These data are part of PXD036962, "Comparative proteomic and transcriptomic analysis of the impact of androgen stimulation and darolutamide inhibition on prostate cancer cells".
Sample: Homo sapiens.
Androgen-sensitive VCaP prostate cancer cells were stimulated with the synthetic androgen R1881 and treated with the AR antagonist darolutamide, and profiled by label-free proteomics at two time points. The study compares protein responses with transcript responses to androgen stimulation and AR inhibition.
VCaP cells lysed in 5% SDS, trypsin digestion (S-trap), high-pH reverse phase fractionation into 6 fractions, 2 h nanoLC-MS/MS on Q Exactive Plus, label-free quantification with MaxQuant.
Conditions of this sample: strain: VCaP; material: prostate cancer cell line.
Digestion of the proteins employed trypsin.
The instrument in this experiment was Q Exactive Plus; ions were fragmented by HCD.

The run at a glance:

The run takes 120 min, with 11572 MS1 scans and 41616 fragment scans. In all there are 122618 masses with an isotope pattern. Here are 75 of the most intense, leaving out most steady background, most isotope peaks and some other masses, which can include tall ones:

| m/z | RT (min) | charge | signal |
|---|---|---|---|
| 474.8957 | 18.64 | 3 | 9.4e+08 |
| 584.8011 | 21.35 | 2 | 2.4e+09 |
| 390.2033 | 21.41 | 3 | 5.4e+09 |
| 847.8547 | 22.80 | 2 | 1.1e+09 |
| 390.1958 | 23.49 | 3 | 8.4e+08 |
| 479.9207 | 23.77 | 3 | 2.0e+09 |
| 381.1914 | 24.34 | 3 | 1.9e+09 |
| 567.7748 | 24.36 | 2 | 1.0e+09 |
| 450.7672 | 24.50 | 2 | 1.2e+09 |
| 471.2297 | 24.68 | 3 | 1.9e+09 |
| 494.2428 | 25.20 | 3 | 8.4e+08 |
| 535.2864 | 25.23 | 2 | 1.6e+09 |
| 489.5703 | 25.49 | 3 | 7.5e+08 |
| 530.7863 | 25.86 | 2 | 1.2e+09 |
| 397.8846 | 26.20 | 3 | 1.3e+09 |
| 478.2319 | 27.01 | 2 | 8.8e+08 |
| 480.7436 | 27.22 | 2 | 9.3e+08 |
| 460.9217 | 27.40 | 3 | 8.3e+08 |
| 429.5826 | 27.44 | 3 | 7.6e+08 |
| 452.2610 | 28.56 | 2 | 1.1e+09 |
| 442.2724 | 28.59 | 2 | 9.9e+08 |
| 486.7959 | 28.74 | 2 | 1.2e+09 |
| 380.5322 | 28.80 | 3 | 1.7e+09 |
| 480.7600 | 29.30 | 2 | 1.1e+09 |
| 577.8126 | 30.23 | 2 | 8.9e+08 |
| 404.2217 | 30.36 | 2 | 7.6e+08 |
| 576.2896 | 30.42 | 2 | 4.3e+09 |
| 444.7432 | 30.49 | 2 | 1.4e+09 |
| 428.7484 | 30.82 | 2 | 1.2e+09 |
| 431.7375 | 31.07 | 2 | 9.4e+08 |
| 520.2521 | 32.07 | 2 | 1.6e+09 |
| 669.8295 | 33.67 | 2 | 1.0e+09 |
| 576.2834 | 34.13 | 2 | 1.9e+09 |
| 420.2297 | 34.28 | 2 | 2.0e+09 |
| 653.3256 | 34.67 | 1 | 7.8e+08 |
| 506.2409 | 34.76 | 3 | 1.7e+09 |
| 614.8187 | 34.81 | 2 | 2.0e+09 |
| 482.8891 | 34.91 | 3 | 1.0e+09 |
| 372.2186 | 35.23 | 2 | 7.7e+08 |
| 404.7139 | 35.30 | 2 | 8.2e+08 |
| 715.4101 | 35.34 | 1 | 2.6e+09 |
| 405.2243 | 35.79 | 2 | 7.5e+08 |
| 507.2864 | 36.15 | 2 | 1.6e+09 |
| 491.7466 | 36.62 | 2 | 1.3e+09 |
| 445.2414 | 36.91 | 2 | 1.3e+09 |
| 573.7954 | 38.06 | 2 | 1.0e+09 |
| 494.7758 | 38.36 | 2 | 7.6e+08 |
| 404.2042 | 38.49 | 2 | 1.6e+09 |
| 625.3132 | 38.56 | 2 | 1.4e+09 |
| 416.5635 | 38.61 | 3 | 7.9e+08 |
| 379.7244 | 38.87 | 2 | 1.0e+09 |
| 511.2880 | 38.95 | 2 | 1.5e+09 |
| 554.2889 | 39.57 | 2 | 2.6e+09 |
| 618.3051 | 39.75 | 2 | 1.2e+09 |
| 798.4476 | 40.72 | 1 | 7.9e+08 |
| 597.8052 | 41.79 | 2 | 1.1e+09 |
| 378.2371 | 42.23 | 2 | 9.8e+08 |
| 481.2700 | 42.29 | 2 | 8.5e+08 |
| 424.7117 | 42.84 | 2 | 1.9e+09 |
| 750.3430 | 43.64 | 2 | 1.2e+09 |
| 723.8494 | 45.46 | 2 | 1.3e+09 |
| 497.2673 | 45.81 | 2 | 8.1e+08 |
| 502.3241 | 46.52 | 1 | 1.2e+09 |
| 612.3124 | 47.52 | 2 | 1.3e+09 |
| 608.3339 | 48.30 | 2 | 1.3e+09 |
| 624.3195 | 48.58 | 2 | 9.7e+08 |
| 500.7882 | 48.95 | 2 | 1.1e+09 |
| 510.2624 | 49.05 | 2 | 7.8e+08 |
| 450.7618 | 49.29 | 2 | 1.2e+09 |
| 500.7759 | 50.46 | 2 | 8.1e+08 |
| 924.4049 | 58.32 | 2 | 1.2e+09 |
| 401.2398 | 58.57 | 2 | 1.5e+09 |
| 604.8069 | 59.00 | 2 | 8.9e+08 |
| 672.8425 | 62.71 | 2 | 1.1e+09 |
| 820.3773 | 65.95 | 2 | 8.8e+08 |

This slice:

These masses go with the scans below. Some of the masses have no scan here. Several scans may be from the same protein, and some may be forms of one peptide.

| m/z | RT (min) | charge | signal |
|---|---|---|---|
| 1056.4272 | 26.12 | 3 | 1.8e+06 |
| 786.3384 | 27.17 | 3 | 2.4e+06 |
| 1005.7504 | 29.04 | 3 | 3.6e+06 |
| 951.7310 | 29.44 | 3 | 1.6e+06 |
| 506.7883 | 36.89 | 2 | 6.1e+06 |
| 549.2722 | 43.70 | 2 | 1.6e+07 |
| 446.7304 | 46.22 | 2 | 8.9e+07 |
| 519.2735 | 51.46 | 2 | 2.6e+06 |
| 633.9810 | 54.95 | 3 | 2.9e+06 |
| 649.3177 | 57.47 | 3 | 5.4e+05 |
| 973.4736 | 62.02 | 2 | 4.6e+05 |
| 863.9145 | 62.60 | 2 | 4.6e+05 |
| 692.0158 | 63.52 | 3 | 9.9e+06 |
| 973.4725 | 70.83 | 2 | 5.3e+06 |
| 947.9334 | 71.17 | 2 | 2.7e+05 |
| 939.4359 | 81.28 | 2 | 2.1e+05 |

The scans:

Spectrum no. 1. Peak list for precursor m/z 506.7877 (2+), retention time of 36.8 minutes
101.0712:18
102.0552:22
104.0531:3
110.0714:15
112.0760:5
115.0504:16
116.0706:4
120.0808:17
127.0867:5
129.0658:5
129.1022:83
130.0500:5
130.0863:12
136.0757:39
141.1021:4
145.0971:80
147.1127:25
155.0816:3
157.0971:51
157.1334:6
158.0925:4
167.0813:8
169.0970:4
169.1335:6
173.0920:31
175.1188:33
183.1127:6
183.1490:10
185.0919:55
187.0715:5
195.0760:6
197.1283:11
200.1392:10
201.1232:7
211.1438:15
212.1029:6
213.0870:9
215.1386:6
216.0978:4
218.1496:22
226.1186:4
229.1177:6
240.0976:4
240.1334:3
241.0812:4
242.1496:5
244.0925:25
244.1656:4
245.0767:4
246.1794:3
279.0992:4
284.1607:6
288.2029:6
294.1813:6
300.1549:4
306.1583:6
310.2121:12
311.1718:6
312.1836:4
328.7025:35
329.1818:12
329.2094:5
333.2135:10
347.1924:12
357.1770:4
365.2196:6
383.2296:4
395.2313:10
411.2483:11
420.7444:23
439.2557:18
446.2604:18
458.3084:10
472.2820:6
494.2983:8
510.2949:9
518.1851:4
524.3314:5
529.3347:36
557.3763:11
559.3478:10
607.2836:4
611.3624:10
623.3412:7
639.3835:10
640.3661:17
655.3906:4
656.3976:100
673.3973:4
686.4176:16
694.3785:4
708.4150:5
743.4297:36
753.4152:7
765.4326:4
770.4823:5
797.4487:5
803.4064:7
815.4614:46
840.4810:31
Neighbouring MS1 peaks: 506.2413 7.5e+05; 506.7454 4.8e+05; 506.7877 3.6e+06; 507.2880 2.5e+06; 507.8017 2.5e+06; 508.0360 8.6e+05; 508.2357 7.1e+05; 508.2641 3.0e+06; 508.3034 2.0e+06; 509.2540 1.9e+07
Peak labels: 147.1127 -> y(1)+ +K; 218.1496 -> y(2)+ +A; 347.1924 -> y(3)+ +E; 446.2604 -> y(4)+ +V; 559.3478 -> y(5)+ +L; 656.3976 -> y(6)+ +P; 328.7025 -> y(6)++; 743.4297 -> y(7)+ +S; 840.4810 -> y(8)+ +P; 420.7444 -> y(8)++; 173.0920 -> b(2)+ +TA; 357.1770 -> b(4)+ +PS; 129.1022 -> y(1)-H2O+; 130.0863 -> y(1)-NH3+; 200.1392 -> y(2)-H2O+; 201.1232 -> y(2)-NH3+; 329.1818 -> y(3)-H2O+; 155.0816 -> b(2)-H2O+; 145.0971 -> a(2)+; 242.1496 -> a(3)+; 300.1549 -> internal-VEA; 310.2121 -> internal-PLV; 395.2313 -> internal-PSPL; 439.2557 -> internal-PLVE; 494.2983 -> internal-PSPLV; 510.2949 -> internal-PLVEA; 623.3412 -> internal-PSPLVE; 102.0552 -> imm E
Ranked matches:
- TAPSPLVEAK (secure, 99%)

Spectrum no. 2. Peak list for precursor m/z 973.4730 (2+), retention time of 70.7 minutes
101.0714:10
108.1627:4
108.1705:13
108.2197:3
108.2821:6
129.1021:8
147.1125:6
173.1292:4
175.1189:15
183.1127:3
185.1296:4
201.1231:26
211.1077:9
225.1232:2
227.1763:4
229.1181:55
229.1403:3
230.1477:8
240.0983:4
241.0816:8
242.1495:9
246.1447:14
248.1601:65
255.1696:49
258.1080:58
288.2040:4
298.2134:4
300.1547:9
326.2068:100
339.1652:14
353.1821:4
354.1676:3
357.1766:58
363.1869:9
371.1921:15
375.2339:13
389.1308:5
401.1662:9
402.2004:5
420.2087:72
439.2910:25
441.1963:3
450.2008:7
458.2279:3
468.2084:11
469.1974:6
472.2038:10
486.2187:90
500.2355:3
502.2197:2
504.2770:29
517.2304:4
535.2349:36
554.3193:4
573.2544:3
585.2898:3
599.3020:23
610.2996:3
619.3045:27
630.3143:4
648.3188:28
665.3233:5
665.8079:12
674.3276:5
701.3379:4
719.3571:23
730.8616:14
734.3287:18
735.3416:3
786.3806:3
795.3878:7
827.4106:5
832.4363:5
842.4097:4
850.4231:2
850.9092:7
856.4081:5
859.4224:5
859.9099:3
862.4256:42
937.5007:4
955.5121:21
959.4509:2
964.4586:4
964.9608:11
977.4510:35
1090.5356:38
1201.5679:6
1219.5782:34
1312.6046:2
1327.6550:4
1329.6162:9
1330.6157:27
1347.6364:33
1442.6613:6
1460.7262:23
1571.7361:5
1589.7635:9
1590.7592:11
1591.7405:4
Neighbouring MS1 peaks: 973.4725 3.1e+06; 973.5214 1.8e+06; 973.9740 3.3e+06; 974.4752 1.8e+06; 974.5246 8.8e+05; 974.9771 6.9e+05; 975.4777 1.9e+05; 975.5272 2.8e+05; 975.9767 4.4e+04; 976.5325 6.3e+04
Peak labels: 175.1189 -> y(1)+ +R; 288.2040 -> y(2)+ +L; 375.2339 -> y(3)+ +S; 504.2770 -> y(4)+ +E; 619.3045 -> y(5)+ +D; 734.3287 -> y(6)+ +D; 862.4256 -> y(7)+ +K; 977.4510 -> y(8)+ +D; 1090.5356 -> y(9)+ +L; 1219.5782 -> y(10)+ +E; 610.2996 -> y(10)++; 1347.6364 -> y(11)+ +Q; 674.3276 -> y(11)++; 1460.7262 -> y(12)+ +I; 730.8616 -> y(12)++; 1589.7635 -> y(13)+ +E; 795.3878 -> y(13)++; 859.4224 -> y(14)++ +Q; 229.1181 -> b(2)+ +[Formyl]-SI; 357.1766 -> b(3)+ +Q; 486.2187 -> b(4)+ +E; 599.3020 -> b(5)+ +I; 856.4081 -> b(7)+ +QE; 1442.6613 -> b(12)+; 959.4509 -> y(8)-H2O+; 1201.5679 -> y(10)-H2O+; 1329.6162 -> y(11)-H2O+; 1330.6157 -> y(11)-NH3+; 665.3233 -> y(11)-H2O++; 665.8079 -> y(11)-NH3++; 786.3806 -> y(13)-H2O++; 850.9092 -> y(14)-NH3++; 211.1077 -> b(2)-H2O+; 339.1652 -> b(3)-H2O+; 468.2084 -> b(4)-H2O+; 469.1974 -> b(4)-NH3+; 201.1231 -> a(2)+; 964.4586 -> precursor-H2O++; 964.9608 -> precursor-NH3++; 240.0983 -> internal-QE-H2O; 242.1495 -> internal-IQ; 258.1080 -> internal-QE; 353.1821 -> internal-IQE-H2O; 371.1921 -> internal-IQE; 500.2355 -> internal-EIQE; 101.0714 -> imm Q; 1590.7592 -> y(13)+ 13C
Ranked matches:
- [Formyl]-SIQEIQELDKDDESLR (probable, 85%)

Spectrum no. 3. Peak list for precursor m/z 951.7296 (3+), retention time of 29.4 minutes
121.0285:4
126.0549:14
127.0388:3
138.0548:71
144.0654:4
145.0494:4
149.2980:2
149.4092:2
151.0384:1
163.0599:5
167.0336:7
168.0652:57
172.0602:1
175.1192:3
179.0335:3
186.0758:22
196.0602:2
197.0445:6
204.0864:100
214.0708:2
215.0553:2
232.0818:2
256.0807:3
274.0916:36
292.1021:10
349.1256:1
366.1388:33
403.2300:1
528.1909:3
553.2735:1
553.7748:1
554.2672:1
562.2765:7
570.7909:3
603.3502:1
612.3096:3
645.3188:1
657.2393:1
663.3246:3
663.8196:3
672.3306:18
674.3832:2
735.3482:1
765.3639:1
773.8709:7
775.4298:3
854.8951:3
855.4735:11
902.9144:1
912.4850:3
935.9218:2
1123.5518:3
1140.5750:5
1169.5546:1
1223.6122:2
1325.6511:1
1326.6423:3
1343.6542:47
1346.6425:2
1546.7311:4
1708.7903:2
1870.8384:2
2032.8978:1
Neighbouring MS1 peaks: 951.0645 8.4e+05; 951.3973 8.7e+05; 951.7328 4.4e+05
Peak labels: 175.1192 -> y(1)+ +R; 403.2300 -> y(3)+ +LD; 603.3502 -> y(5)+ +SI; 674.3832 -> y(6)+ +A; 775.4298 -> y(7)+ +T; 912.4850 -> y(8)+ +H; 349.1256 -> b(3)-NH3+; 138.0548 -> HexNAc fragment; 144.0654 -> HexNAc fragment; 168.0652 -> HexNAc-2H2O; 186.0758 -> HexNAc-H2O; 204.0864 -> HexNAc; 274.0916 -> NeuAc-H2O; 292.1021 -> NeuAc; 366.1388 -> HexHexNAc; 528.1909 -> Hex2HexNAc; 570.7909 -> Y0++; 657.2393 -> HexHexNAcNeuAc; 672.3306 -> Y1++; 773.8709 -> Y2++; 854.8951 -> Y3++; 935.9218 -> Y4++; 1140.5750 -> Y0+; 1343.6542 -> Y1+; 1546.7311 -> Y2+; 1708.7903 -> Y3+; 1870.8384 -> Y4+; 2032.8978 -> Y5+
Ranked matches:
- NN[Glycan:HexNAc3Hex5NeuAc1]HTASILDR via the M+2 peak (probable, 90%)

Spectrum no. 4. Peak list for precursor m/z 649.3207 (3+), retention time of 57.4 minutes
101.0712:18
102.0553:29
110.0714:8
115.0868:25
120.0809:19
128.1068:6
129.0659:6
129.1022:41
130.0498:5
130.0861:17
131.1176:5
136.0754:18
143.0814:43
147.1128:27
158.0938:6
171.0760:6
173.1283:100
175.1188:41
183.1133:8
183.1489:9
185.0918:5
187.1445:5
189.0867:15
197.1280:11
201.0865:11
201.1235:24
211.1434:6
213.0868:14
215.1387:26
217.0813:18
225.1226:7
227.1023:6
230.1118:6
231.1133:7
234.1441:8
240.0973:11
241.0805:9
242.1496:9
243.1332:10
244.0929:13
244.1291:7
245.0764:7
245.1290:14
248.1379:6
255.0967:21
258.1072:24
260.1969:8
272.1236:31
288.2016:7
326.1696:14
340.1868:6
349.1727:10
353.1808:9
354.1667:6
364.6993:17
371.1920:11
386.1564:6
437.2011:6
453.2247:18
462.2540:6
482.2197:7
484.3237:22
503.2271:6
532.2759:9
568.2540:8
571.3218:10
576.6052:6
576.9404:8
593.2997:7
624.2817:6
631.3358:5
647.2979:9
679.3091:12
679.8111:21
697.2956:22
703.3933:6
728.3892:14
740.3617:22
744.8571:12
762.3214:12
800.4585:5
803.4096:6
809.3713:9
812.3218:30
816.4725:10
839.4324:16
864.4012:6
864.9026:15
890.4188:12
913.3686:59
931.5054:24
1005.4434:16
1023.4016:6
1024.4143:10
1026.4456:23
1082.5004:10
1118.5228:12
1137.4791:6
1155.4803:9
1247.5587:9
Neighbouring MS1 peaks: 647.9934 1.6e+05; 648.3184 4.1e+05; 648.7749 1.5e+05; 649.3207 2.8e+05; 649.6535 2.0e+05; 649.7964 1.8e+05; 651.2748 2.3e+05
Peak labels: 175.1188 -> y(1)+ +R; 288.2016 -> y(2)+ +L; 532.2759 -> y(4)+ +ES[Formyl]; 647.2979 -> y(5)+ +D; 762.3214 -> y(6)+ +D; 890.4188 -> y(7)+ +K; 1005.4434 -> y(8)+ +D; 503.2271 -> y(8)++; 1118.5228 -> y(9)+ +L; 1247.5587 -> y(10)+ +E; 624.2817 -> y(10)++; 744.8571 -> y(12)++ +IQ; 809.3713 -> y(13)++ +E; 201.1235 -> b(2)+ +SI; 158.0938 -> y(1)-NH3+; 437.2011 -> y(7)-NH3++; 679.3091 -> y(11)-H2O++; 679.8111 -> y(11)-NH3++; 864.4012 -> y(14)-H2O++; 864.9026 -> y(14)-NH3++; 183.1133 -> b(2)-H2O+; 173.1283 -> a(2)+; 353.1808 -> internal-IQE-H2O; 371.1920 -> internal-IQE; 101.0712 -> imm Q; 102.0553 -> imm E
Ranked matches:
- SIQEIQELDKDDES[Formyl]LR (probable, 85%)

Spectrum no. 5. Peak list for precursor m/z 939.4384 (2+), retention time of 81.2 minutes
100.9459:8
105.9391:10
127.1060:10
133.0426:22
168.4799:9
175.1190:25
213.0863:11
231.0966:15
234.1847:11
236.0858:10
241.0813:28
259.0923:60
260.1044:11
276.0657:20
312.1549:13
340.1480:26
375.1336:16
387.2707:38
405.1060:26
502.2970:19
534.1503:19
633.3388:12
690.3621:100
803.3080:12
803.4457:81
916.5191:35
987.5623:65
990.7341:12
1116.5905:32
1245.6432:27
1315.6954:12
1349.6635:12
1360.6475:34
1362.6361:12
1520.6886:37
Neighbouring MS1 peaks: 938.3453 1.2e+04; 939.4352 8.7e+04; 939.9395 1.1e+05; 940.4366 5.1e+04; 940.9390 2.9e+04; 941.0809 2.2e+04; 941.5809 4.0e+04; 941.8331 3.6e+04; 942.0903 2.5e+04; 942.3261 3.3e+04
Peak labels: 175.1190 -> y(1)+ +R; 387.2707 -> y(3)+ +LV; 502.2970 -> y(4)+ +D; 633.3388 -> y(5)+ +M; 690.3621 -> y(6)+ +G; 803.4457 -> y(7)+ +L; 916.5191 -> y(8)+ +L; 987.5623 -> y(9)+ +A; 1116.5905 -> y(10)+ +E; 1245.6432 -> y(11)+ +E; 1520.6886 -> y(13)+ +C[Carbamidomethyl]D; 259.0923 -> b(2)+ +EE; 241.0813 -> b(2)-H2O+; 340.1480 -> b(3)-H2O+; 231.0966 -> a(2)+; 260.1044 -> internal-VC[Carbamidomethyl]; 276.0657 -> internal-C[Carbamidomethyl]D; 375.1336 -> internal-VC[Carbamidomethyl]D; 405.1060 -> internal-C[Carbamidomethyl]DE; 534.1503 -> internal-C[Carbamidomethyl]DEE; 133.0426 -> imm C(cam)
Ranked matches:
- EEVC[Carbamidomethyl]DEEALLGMDLVR (secure, 99%)

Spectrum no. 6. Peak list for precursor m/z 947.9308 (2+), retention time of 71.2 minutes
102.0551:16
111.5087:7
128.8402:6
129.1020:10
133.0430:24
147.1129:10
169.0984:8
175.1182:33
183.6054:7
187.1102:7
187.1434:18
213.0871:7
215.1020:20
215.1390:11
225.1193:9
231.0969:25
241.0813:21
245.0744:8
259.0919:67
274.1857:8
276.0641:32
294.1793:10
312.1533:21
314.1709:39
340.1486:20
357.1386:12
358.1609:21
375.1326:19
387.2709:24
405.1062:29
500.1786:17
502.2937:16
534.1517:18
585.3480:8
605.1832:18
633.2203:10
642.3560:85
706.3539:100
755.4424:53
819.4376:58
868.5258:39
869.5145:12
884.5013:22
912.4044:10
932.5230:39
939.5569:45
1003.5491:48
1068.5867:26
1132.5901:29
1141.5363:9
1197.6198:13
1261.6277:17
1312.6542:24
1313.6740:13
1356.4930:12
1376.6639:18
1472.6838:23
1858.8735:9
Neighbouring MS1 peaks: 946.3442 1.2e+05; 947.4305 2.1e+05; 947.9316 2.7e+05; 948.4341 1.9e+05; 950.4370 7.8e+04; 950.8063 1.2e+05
Peak labels: 175.1182 -> y(1)+ +R; 274.1857 -> y(2)+ +V; 387.2709 -> y(3)+ +L; 502.2937 -> y(4)+ +D; 706.3539 -> y(6)+ +GM[Oxidation]; 819.4376 -> y(7)+ +L; 932.5230 -> y(8)+ +L; 1003.5491 -> y(9)+ +A; 1132.5901 -> y(10)+ +E; 1261.6277 -> y(11)+ +E; 1376.6639 -> y(12)+ +D; 259.0919 -> b(2)+ +EE; 358.1609 -> b(3)+ +V; 633.2203 -> b(5)+ +C[Carbamidomethyl]D; 642.3560 -> y(6)-CH4SO+; 755.4424 -> y(7)-CH4SO+; 868.5258 -> y(8)-CH4SO+; 939.5569 -> y(9)-CH4SO+; 241.0813 -> b(2)-H2O+; 340.1486 -> b(3)-H2O+; 500.1786 -> b(4)-H2O+; 102.0551 -> a(1)+; 231.0969 -> a(2)+; 245.0744 -> internal-DE; 276.0641 -> internal-C[Carbamidomethyl]D; 314.1709 -> internal-EAL; 375.1326 -> internal-VC[Carbamidomethyl]D; 405.1062 -> internal-C[Carbamidomethyl]DE; 534.1517 -> internal-C[Carbamidomethyl]DEE; 133.0430 -> imm C(cam)
Ranked matches:
- EEVC[Carbamidomethyl]DEEALLGM[Oxidation]DLVR via the M+1 peak (secure, 99%)

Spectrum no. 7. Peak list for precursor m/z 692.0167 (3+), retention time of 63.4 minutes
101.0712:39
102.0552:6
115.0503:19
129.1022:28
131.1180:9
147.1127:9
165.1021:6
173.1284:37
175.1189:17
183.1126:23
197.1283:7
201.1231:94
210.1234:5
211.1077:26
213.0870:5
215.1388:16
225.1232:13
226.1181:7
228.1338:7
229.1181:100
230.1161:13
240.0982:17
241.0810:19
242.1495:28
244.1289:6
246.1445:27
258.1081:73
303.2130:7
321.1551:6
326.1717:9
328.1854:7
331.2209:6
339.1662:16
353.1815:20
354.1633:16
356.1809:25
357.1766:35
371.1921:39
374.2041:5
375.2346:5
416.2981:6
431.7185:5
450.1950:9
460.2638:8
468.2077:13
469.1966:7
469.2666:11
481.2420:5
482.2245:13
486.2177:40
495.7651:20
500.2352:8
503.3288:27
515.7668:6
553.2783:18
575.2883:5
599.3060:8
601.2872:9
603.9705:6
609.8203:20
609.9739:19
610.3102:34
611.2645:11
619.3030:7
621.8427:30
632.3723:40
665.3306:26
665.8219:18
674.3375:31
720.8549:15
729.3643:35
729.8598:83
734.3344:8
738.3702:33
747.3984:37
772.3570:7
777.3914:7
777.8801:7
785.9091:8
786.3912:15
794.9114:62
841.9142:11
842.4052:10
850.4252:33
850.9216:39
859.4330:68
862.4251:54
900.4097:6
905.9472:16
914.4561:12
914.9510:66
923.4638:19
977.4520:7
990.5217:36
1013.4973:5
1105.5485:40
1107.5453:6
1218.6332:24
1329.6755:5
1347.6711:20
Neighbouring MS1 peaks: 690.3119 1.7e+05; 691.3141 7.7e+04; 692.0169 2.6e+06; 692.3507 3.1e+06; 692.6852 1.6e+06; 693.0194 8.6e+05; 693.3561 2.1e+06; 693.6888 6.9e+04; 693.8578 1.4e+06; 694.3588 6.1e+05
Peak labels: 147.1127 -> y(1)+ +K; 303.2130 -> y(2)+ +R; 416.2981 -> y(3)+ +L; 503.3288 -> y(4)+ +S; 632.3723 -> y(5)+ +E; 747.3984 -> y(6)+ +D; 374.2041 -> y(6)++; 862.4251 -> y(7)+ +D; 431.7185 -> y(7)++; 990.5217 -> y(8)+ +K; 495.7651 -> y(8)++; 1105.5485 -> y(9)+ +D; 553.2783 -> y(9)++; 1218.6332 -> y(10)+ +L; 609.8203 -> y(10)++; 1347.6711 -> y(11)+ +E; 674.3375 -> y(11)++; 738.3702 -> y(12)++ +Q; 794.9114 -> y(13)++ +I; 859.4330 -> y(14)++ +E; 923.4638 -> y(15)++ +Q; 229.1181 -> b(2)+ +[Formyl]-SI; 357.1766 -> b(3)+ +Q; 486.2177 -> b(4)+ +E; 599.3060 -> b(5)+ +I; 129.1022 -> y(1)-H2O+; 1329.6755 -> y(11)-H2O+; 665.3306 -> y(11)-H2O++; 665.8219 -> y(11)-NH3++; 729.3643 -> y(12)-H2O++; 729.8598 -> y(12)-NH3++; 785.9091 -> y(13)-H2O++; 786.3912 -> y(13)-NH3++; 850.4252 -> y(14)-H2O++; 850.9216 -> y(14)-NH3++; 914.4561 -> y(15)-H2O++; 914.9510 -> y(15)-NH3++; 211.1077 -> b(2)-H2O+; 339.1662 -> b(3)-H2O+; 468.2077 -> b(4)-H2O+; 469.1966 -> b(4)-NH3+; 201.1231 -> a(2)+; 240.0982 -> internal-QE-H2O; 242.1495 -> internal-IQ; 244.1289 -> internal-DK; 258.1081 -> internal-QE; 353.1815 -> internal-IQE-H2O; 371.1921 -> internal-IQE; 500.2352 -> internal-EIQE; 101.0712 -> imm Q; 102.0552 -> imm E
Ranked matches:
- [Formyl]-SIQEIQELDKDDESLRK (uncertain, 50%)
- S[Formyl]IQEIQELDKDDESLRK (outside chance, 25%)

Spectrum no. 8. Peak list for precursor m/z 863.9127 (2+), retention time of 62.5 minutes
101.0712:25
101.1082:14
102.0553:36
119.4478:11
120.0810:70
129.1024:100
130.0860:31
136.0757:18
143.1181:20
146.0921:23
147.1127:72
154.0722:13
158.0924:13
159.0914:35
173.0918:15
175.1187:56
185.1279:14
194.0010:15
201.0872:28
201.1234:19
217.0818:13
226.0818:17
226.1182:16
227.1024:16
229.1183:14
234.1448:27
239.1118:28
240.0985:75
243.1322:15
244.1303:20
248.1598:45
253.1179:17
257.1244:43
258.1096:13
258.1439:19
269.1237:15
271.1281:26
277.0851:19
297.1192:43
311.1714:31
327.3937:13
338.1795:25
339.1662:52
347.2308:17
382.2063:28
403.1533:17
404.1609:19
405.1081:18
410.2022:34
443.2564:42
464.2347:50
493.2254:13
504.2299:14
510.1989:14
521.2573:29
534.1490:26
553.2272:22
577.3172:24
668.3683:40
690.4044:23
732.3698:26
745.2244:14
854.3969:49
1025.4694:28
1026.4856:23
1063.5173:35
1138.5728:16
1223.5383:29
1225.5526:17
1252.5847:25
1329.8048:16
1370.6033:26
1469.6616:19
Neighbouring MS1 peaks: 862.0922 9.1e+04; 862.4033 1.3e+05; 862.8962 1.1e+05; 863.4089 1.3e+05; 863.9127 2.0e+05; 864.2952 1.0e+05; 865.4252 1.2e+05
Peak labels: 147.1127 -> y(1)+ +K; 248.1598 -> y(2)+ +T; 464.2347 -> y(4)+ +SE; 577.3172 -> y(5)+ +L; 690.4044 -> y(6)+ +L; 1063.5173 -> y(9)+ +DEE; 1223.5383 -> y(10)+ +C[Carbamidomethyl]; 1370.6033 -> y(11)+ +F; 1469.6616 -> y(12)+ +V; 257.1244 -> b(2)+ +QQ; 129.1024 -> y(1)-H2O+; 130.0860 -> y(1)-NH3+; 239.1118 -> b(2)-H2O+; 240.0985 -> b(2)-NH3+; 338.1795 -> b(3)-H2O+; 339.1662 -> b(3)-NH3+; 101.0712 -> a(1)+; 854.3969 -> precursor-H2O++; 405.1081 -> internal-C[Carbamidomethyl]DE; 534.1490 -> internal-C[Carbamidomethyl]DEE; 101.1082 -> imm K; 102.0553 -> imm E; 120.0810 -> imm F
Ranked matches:
- QQVFC[Carbamidomethyl]DEELLSETK via the M+1 peak (probable, 90%)

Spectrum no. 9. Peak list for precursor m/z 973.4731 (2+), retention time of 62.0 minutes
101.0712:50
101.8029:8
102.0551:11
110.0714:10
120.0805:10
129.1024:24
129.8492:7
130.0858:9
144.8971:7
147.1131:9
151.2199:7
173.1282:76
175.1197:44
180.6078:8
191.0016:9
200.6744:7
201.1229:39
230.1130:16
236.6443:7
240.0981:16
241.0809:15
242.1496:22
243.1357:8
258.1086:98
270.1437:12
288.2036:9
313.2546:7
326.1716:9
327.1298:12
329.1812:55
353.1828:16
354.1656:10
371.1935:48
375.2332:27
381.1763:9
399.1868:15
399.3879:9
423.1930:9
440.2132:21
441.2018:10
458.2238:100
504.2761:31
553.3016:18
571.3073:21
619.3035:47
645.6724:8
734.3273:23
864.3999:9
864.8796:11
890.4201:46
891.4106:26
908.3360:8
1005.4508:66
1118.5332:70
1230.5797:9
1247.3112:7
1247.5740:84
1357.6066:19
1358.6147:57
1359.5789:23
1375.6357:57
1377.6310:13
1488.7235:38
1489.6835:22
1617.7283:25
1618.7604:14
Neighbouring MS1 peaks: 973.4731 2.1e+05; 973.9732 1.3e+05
The same precursor as scan 2, but 9 min earlier. A modification may sit on another residue here, which would move the fragments between the two sites. Recurring here: scan 2's y(1)+, y(2)+, y(3)+, y(4)+, y(5)+ and y(6)+.
Peak labels: 175.1197 -> y(1)+ +R; 288.2036 -> y(2)+ +L; 375.2332 -> y(3)+ +S; 504.2761 -> y(4)+ +E; 619.3035 -> y(5)+ +D; 734.3273 -> y(6)+ +D; 890.4201 -> y(7)+ +K[Formyl]; 1005.4508 -> y(8)+ +D; 1118.5332 -> y(9)+ +L; 1247.5740 -> y(10)+ +E; 1375.6357 -> y(11)+ +Q; 1488.7235 -> y(12)+ +I; 201.1229 -> b(2)+ +SI; 329.1812 -> b(3)+ +Q; 458.2238 -> b(4)+ +E; 571.3073 -> b(5)+ +I; 1357.6066 -> y(11)-H2O+; 1358.6147 -> y(11)-NH3+; 864.3999 -> y(14)-H2O++; 440.2132 -> b(4)-H2O+; 441.2018 -> b(4)-NH3+; 553.3016 -> b(5)-H2O+; 173.1282 -> a(2)+; 230.1130 -> internal-QE-CO; 240.0981 -> internal-QE-H2O; 242.1496 -> internal-IQ; 243.1357 -> internal-EI; 258.1086 -> internal-QE; 353.1828 -> internal-IQE-H2O; 371.1935 -> internal-IQE; 101.0712 -> imm Q; 102.0551 -> imm E
Ranked matches:
- SIQEIQELDK[Formyl]DDESLR (probable, 90%)

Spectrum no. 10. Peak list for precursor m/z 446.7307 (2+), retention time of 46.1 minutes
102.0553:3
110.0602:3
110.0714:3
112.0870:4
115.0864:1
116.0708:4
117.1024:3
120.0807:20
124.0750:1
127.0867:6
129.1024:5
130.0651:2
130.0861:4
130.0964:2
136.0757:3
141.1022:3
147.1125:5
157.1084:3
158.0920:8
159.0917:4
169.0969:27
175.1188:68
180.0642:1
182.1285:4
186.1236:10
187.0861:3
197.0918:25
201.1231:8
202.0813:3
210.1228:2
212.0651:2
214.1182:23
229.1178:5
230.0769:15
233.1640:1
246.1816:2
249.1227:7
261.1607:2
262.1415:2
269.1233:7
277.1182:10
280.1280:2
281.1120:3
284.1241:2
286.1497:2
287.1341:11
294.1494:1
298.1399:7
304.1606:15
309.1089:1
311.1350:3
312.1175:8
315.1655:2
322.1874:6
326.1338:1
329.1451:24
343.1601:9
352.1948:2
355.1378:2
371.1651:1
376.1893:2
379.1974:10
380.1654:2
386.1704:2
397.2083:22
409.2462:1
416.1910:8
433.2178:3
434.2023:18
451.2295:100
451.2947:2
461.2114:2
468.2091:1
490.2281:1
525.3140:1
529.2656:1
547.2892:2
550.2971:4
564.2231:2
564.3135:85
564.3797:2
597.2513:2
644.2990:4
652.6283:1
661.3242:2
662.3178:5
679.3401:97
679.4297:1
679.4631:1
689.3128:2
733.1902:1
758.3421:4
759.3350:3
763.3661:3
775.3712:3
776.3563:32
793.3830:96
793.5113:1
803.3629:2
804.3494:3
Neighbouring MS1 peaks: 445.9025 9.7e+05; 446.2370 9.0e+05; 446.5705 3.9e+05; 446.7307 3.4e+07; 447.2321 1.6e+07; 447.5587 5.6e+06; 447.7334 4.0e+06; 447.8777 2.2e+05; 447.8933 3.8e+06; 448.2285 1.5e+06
Peak labels: 175.1188 -> y(1)+ +R; 322.1874 -> y(2)+ +F; 550.2971 -> y(4)+ +EV; 679.3401 -> y(5)+ +E; 793.3830 -> y(6)+ +N; 214.1182 -> b(2)+ +VN; 343.1601 -> b(3)+ +E; 157.1084 -> y(1)-H2O+; 158.0920 -> y(1)-NH3+; 661.3242 -> y(5)-H2O+; 662.3178 -> y(5)-NH3+; 775.3712 -> y(6)-H2O+; 776.3563 -> y(6)-NH3+; 197.0918 -> b(2)-NH3+; 326.1338 -> b(3)-NH3+; 186.1236 -> a(2)+; 315.1655 -> a(3)+; 201.1231 -> internal-EV-CO; 229.1178 -> internal-EV; 376.1893 -> internal-EVF; 102.0553 -> imm E; 112.0870 -> imm R-NH3; 120.0807 -> imm F
Ranked matches:
- VNEEVFR (outside chance, 35%)
- NVEEVFR (outside chance, 20%)
- NVEVEFR (outside chance, 15%)

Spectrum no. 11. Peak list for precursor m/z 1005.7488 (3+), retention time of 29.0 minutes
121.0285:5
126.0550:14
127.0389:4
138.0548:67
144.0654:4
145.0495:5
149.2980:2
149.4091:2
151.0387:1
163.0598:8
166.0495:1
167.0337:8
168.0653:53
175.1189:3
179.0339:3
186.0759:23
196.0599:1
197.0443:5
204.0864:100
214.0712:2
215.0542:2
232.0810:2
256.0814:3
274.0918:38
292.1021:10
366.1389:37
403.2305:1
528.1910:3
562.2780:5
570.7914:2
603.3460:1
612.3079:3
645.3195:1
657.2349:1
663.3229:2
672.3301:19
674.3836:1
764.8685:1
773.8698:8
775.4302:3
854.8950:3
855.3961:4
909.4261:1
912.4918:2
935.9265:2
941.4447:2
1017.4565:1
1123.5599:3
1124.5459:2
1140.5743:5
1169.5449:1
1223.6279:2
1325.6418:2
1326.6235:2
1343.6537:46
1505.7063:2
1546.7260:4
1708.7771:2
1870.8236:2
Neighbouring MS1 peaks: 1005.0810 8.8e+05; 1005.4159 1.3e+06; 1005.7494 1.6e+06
Peak labels: 175.1189 -> y(1)+ +R; 403.2305 -> y(3)+ +LD; 603.3460 -> y(5)+ +SI; 674.3836 -> y(6)+ +A; 775.4302 -> y(7)+ +T; 912.4918 -> y(8)+ +H; 138.0548 -> HexNAc fragment; 144.0654 -> HexNAc fragment; 168.0653 -> HexNAc-2H2O; 186.0759 -> HexNAc-H2O; 204.0864 -> HexNAc; 274.0918 -> NeuAc-H2O; 292.1021 -> NeuAc; 366.1389 -> HexHexNAc; 528.1910 -> Hex2HexNAc; 570.7914 -> Y0++; 657.2349 -> HexHexNAcNeuAc; 672.3301 -> Y1++; 773.8698 -> Y2++; 854.8950 -> Y3++; 935.9265 -> Y4++; 1140.5743 -> Y0+; 1343.6537 -> Y1+; 1546.7260 -> Y2+; 1708.7771 -> Y3+; 855.3961 -> Y3++ 13C
Ranked matches:
- NN[Glycan:HexNAc3Hex6NeuAc1]HTASILDR via the M+2 peak (probable, 90%)

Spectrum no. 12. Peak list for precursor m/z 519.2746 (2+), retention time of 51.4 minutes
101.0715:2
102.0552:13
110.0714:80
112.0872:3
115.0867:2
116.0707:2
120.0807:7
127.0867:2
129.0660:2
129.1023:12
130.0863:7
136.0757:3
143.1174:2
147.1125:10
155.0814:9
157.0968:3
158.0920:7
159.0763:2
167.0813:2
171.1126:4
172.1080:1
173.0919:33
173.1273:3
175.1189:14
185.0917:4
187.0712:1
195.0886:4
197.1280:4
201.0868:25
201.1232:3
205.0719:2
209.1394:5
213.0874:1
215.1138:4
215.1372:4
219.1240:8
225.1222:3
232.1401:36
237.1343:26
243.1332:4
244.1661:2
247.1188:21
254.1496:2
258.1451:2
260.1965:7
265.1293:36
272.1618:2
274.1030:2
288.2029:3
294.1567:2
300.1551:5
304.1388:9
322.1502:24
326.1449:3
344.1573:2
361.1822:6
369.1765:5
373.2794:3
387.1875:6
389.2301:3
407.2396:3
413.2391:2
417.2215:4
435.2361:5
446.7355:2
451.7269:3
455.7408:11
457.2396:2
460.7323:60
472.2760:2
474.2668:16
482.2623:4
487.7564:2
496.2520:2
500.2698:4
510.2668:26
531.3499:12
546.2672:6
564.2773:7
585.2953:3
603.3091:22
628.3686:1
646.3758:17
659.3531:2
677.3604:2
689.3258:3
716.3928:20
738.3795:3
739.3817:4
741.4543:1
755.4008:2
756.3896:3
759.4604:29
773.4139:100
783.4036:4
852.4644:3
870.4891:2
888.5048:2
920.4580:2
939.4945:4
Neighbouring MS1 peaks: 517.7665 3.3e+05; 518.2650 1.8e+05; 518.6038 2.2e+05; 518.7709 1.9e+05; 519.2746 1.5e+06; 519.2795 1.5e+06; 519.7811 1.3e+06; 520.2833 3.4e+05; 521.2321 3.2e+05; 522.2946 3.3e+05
Peak labels: 175.1189 -> y(1)+ +R; 232.1401 -> y(2)+ +G; 361.1822 -> y(3)+ +E; 474.2668 -> y(4)+ +I; 603.3091 -> y(5)+ +E; 716.3928 -> y(6)+ +L; 773.4139 -> y(7)+ +G; 455.7408 -> y(8)++ +H; 265.1293 -> b(2)+ +[Formyl]-VH; 322.1502 -> b(3)+ +G; 435.2361 -> b(4)+ +L; 564.2773 -> b(5)+ +E; 677.3604 -> b(6)+ +I; 158.0920 -> y(1)-NH3+; 215.1138 -> y(2)-NH3+; 344.1573 -> y(3)-NH3+; 457.2396 -> y(4)-NH3+; 585.2953 -> y(5)-H2O+; 755.4008 -> y(7)-H2O+; 756.3896 -> y(7)-NH3+; 446.7355 -> y(8)-H2O++; 247.1188 -> b(2)-H2O+; 304.1388 -> b(3)-H2O+; 417.2215 -> b(4)-H2O+; 546.2672 -> b(5)-H2O+; 659.3531 -> b(6)-H2O+; 237.1343 -> a(2)+; 294.1567 -> a(3)+; 407.2396 -> a(4)+; 510.2668 -> precursor-H2O++; 143.1174 -> internal-GL-CO; 159.0763 -> internal-EG-CO; 171.1126 -> internal-GL; 187.0712 -> internal-EG; 195.0886 -> internal-HG; 215.1372 -> internal-LE-CO; 225.1222 -> internal-LE-H2O; 243.1332 -> internal-LE; 300.1551 -> internal-GLE; 413.2391 -> internal-GLEI; 102.0552 -> imm E; 110.0714 -> imm H; 112.0872 -> imm R-NH3
Ranked matches:
- [Formyl]-VHGLEIEGR (probable, 90%)

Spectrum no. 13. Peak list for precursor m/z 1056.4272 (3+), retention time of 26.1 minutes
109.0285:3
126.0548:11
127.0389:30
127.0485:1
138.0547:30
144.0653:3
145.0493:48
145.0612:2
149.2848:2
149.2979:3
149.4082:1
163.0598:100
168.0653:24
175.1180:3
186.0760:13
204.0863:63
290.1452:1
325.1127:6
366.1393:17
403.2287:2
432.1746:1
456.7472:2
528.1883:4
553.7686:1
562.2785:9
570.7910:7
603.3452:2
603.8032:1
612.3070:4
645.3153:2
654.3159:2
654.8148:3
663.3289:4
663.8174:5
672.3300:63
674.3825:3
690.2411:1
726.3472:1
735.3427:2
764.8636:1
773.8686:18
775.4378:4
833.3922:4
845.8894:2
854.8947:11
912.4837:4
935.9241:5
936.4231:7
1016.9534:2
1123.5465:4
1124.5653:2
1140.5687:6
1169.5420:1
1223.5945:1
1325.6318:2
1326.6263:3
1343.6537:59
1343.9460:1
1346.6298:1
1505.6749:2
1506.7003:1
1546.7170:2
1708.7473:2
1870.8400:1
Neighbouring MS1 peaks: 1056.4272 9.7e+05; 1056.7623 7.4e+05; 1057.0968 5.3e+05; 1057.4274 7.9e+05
Peak labels: 175.1180 -> y(1)+ +R; 290.1452 -> y(2)+ +D; 403.2287 -> y(3)+ +L; 603.3452 -> y(5)+ +SI; 674.3825 -> y(6)+ +A; 912.4837 -> y(8)+ +HT; 456.7472 -> y(8)++; 138.0547 -> HexNAc fragment; 144.0653 -> HexNAc fragment; 168.0653 -> HexNAc-2H2O; 186.0760 -> HexNAc-H2O; 204.0863 -> HexNAc; 366.1393 -> HexHexNAc; 528.1883 -> Hex2HexNAc; 570.7910 -> Y0++; 672.3300 -> Y1++; 773.8686 -> Y2++; 854.8947 -> Y3++; 935.9241 -> Y4++; 1016.9534 -> Y5++; 1140.5687 -> Y0+; 1343.6537 -> Y1+; 1546.7170 -> Y2+; 1870.8400 -> Y4+; 936.4231 -> Y4++ 13C
Ranked matches:
- NN[Glycan:HexNAc2Hex10]HTASILDR (probable, 90%)

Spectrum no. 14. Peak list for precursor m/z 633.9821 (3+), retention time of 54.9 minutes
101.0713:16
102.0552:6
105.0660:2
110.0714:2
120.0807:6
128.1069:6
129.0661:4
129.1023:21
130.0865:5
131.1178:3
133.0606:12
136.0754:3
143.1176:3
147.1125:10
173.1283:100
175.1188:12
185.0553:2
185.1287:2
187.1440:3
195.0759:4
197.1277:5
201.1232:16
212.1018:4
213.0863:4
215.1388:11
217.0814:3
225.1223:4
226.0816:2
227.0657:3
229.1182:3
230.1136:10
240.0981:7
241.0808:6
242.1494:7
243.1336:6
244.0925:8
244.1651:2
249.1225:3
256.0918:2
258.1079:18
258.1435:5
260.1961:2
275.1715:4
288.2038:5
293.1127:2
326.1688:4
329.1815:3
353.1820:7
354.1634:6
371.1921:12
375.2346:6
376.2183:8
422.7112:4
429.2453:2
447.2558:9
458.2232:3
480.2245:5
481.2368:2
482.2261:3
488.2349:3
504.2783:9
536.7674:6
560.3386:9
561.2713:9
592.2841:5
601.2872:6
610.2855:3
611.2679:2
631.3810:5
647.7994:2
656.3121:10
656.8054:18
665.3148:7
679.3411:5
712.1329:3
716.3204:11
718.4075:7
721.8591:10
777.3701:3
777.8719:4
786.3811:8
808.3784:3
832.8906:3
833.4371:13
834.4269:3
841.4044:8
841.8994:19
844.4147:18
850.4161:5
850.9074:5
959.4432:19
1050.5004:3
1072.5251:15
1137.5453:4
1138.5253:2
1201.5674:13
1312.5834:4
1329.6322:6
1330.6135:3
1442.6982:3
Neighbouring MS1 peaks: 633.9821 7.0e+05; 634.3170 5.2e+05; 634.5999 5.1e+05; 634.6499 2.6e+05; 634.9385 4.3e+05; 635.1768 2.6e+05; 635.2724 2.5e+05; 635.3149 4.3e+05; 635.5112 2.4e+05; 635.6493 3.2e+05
Against scan 2, the neutral mass is about 46.01 Da lighter. The peaks in common include scan 2's y(1)+, y(2)+, y(3)+ and y(4)+.
Peak labels: 175.1188 -> y(1)+ +R; 288.2038 -> y(2)+ +L; 375.2346 -> y(3)+ +S; 504.2783 -> y(4)+ +E; 601.2872 -> y(5)+ +D[Dehydrated]; 716.3204 -> y(6)+ +D; 844.4147 -> y(7)+ +K; 422.7112 -> y(7)++; 959.4432 -> y(8)+ +D; 480.2245 -> y(8)++; 1072.5251 -> y(9)+ +L; 536.7674 -> y(9)++; 1201.5674 -> y(10)+ +E; 1329.6322 -> y(11)+ +Q; 665.3148 -> y(11)++; 1442.6982 -> y(12)+ +I; 721.8591 -> y(12)++; 786.3811 -> y(13)++ +E; 850.4161 -> y(14)++ +Q; 201.1232 -> b(2)+ +SI; 329.1815 -> b(3)+ +Q; 458.2232 -> b(4)+ +E; 592.2841 -> y(10)-H2O++; 656.3121 -> y(11)-H2O++; 656.8054 -> y(11)-NH3++; 777.3701 -> y(13)-H2O++; 777.8719 -> y(13)-NH3++; 841.4044 -> y(14)-H2O++; 841.8994 -> y(14)-NH3++; 173.1283 -> a(2)+; 215.1388 -> internal-EI-CO; 217.0814 -> internal-ES; 225.1223 -> internal-EI-H2O; 227.0657 -> internal-D[Dehydrated]E; 229.1182 -> internal-LD; 230.1136 -> internal-QE-CO; 240.0981 -> internal-QE-H2O; 242.1494 -> internal-IQ; 243.1336 -> internal-EI; 258.1079 -> internal-QE; 353.1820 -> internal-IQE-H2O; 371.1921 -> internal-IQE; 101.0713 -> imm Q; 102.0552 -> imm E
Ranked matches:
- SIQEIQELDKDD[Dehydrated]ESLR (uncertain, 55%)
- SIQEIQELDKD[Dehydrated]DESLR (outside chance, 35%)

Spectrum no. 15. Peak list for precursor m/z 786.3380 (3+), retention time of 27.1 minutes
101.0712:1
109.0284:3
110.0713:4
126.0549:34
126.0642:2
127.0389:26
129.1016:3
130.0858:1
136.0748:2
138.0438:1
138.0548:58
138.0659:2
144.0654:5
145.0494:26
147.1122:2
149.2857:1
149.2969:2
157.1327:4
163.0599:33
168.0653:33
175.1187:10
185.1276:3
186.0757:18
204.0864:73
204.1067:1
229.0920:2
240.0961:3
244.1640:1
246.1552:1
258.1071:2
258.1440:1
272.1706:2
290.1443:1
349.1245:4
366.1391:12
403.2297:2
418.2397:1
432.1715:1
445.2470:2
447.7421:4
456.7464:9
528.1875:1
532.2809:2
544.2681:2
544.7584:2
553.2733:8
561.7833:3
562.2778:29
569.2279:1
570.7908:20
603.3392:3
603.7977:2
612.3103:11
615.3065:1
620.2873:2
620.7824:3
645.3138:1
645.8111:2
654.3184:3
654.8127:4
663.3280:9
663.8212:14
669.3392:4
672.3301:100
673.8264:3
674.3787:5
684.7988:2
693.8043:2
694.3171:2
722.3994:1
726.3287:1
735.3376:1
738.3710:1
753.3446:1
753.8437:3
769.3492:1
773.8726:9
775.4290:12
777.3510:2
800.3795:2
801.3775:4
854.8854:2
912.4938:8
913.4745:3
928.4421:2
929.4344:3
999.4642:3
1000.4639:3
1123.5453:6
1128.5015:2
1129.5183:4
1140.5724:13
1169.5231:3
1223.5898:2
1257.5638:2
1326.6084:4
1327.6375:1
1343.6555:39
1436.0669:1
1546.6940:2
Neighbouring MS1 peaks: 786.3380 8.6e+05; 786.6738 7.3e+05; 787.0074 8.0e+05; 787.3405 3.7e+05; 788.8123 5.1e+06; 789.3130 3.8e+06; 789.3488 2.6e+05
Peak labels: 175.1187 -> y(1)+ +R; 290.1443 -> y(2)+ +D; 403.2297 -> y(3)+ +L; 603.3392 -> y(5)+ +SI; 674.3787 -> y(6)+ +A; 775.4290 -> y(7)+ +T; 912.4938 -> y(8)+ +H; 456.7464 -> y(8)++; 229.0920 -> b(2)+ +NN; 447.7421 -> y(8)-H2O++; 349.1245 -> b(3)-NH3+; 138.0548 -> HexNAc fragment; 144.0654 -> HexNAc fragment; 168.0653 -> HexNAc-2H2O; 186.0757 -> HexNAc-H2O; 204.0864 -> HexNAc; 366.1391 -> HexHexNAc; 528.1875 -> Hex2HexNAc; 570.7908 -> Y0++; 672.3301 -> Y1++; 773.8726 -> Y2++; 854.8854 -> Y3++; 1140.5724 -> Y0+; 1343.6555 -> Y1+; 110.0713 -> imm H
Ranked matches:
- NN[Glycan:HexNAc2Hex5]HTASILDR (probable, 90%)

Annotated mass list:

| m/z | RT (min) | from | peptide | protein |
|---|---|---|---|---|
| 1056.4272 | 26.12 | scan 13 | NN[Glycan:HexNAc2Hex10]HTASILDR | CD63 |
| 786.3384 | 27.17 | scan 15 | NN[Glycan:HexNAc2Hex5]HTASILDR | CD63 |
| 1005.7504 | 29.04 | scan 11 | NN[Glycan:HexNAc3Hex6NeuAc1]HTASILDR via the M+2 peak | CD63 |
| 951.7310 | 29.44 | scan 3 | NN[Glycan:HexNAc3Hex5NeuAc1]HTASILDR via the M+2 peak | CD63 |
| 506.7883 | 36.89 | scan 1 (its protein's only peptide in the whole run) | TAPSPLVEAK | DENND1A (rests on one peptide) |
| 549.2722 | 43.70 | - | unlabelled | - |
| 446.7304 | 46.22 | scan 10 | VNEEVFR (only a guess) | - |
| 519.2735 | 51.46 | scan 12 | [Formyl]-VHGLEIEGR | MTARC1 |
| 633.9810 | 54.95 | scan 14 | SIQEIQELDKDD[Dehydrated]ESLR (site uncertain) | ARHGDIA |
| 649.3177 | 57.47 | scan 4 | SIQEIQELDKDDES[Formyl]LR | ARHGDIA |
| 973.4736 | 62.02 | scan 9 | SIQEIQELDK[Formyl]DDESLR | ARHGDIA |
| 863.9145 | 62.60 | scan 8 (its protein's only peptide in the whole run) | QQVFC[Carbamidomethyl]DEELLSETK via the M+1 peak | SETDB2 (rests on one peptide) |
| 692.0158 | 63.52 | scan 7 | [Formyl]-SIQEIQELDKDDESLRK (only a guess) | ARHGDIA, if the peptide is right |
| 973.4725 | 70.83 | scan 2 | [Formyl]-SIQEIQELDKDDESLR | ARHGDIA |
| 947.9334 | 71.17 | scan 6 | EEVC[Carbamidomethyl]DEEALLGM[Oxidation]DLVR via the M+1 peak | SCRN3 |
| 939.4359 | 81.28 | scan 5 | EEVC[Carbamidomethyl]DEEALLGMDLVR | SCRN3 |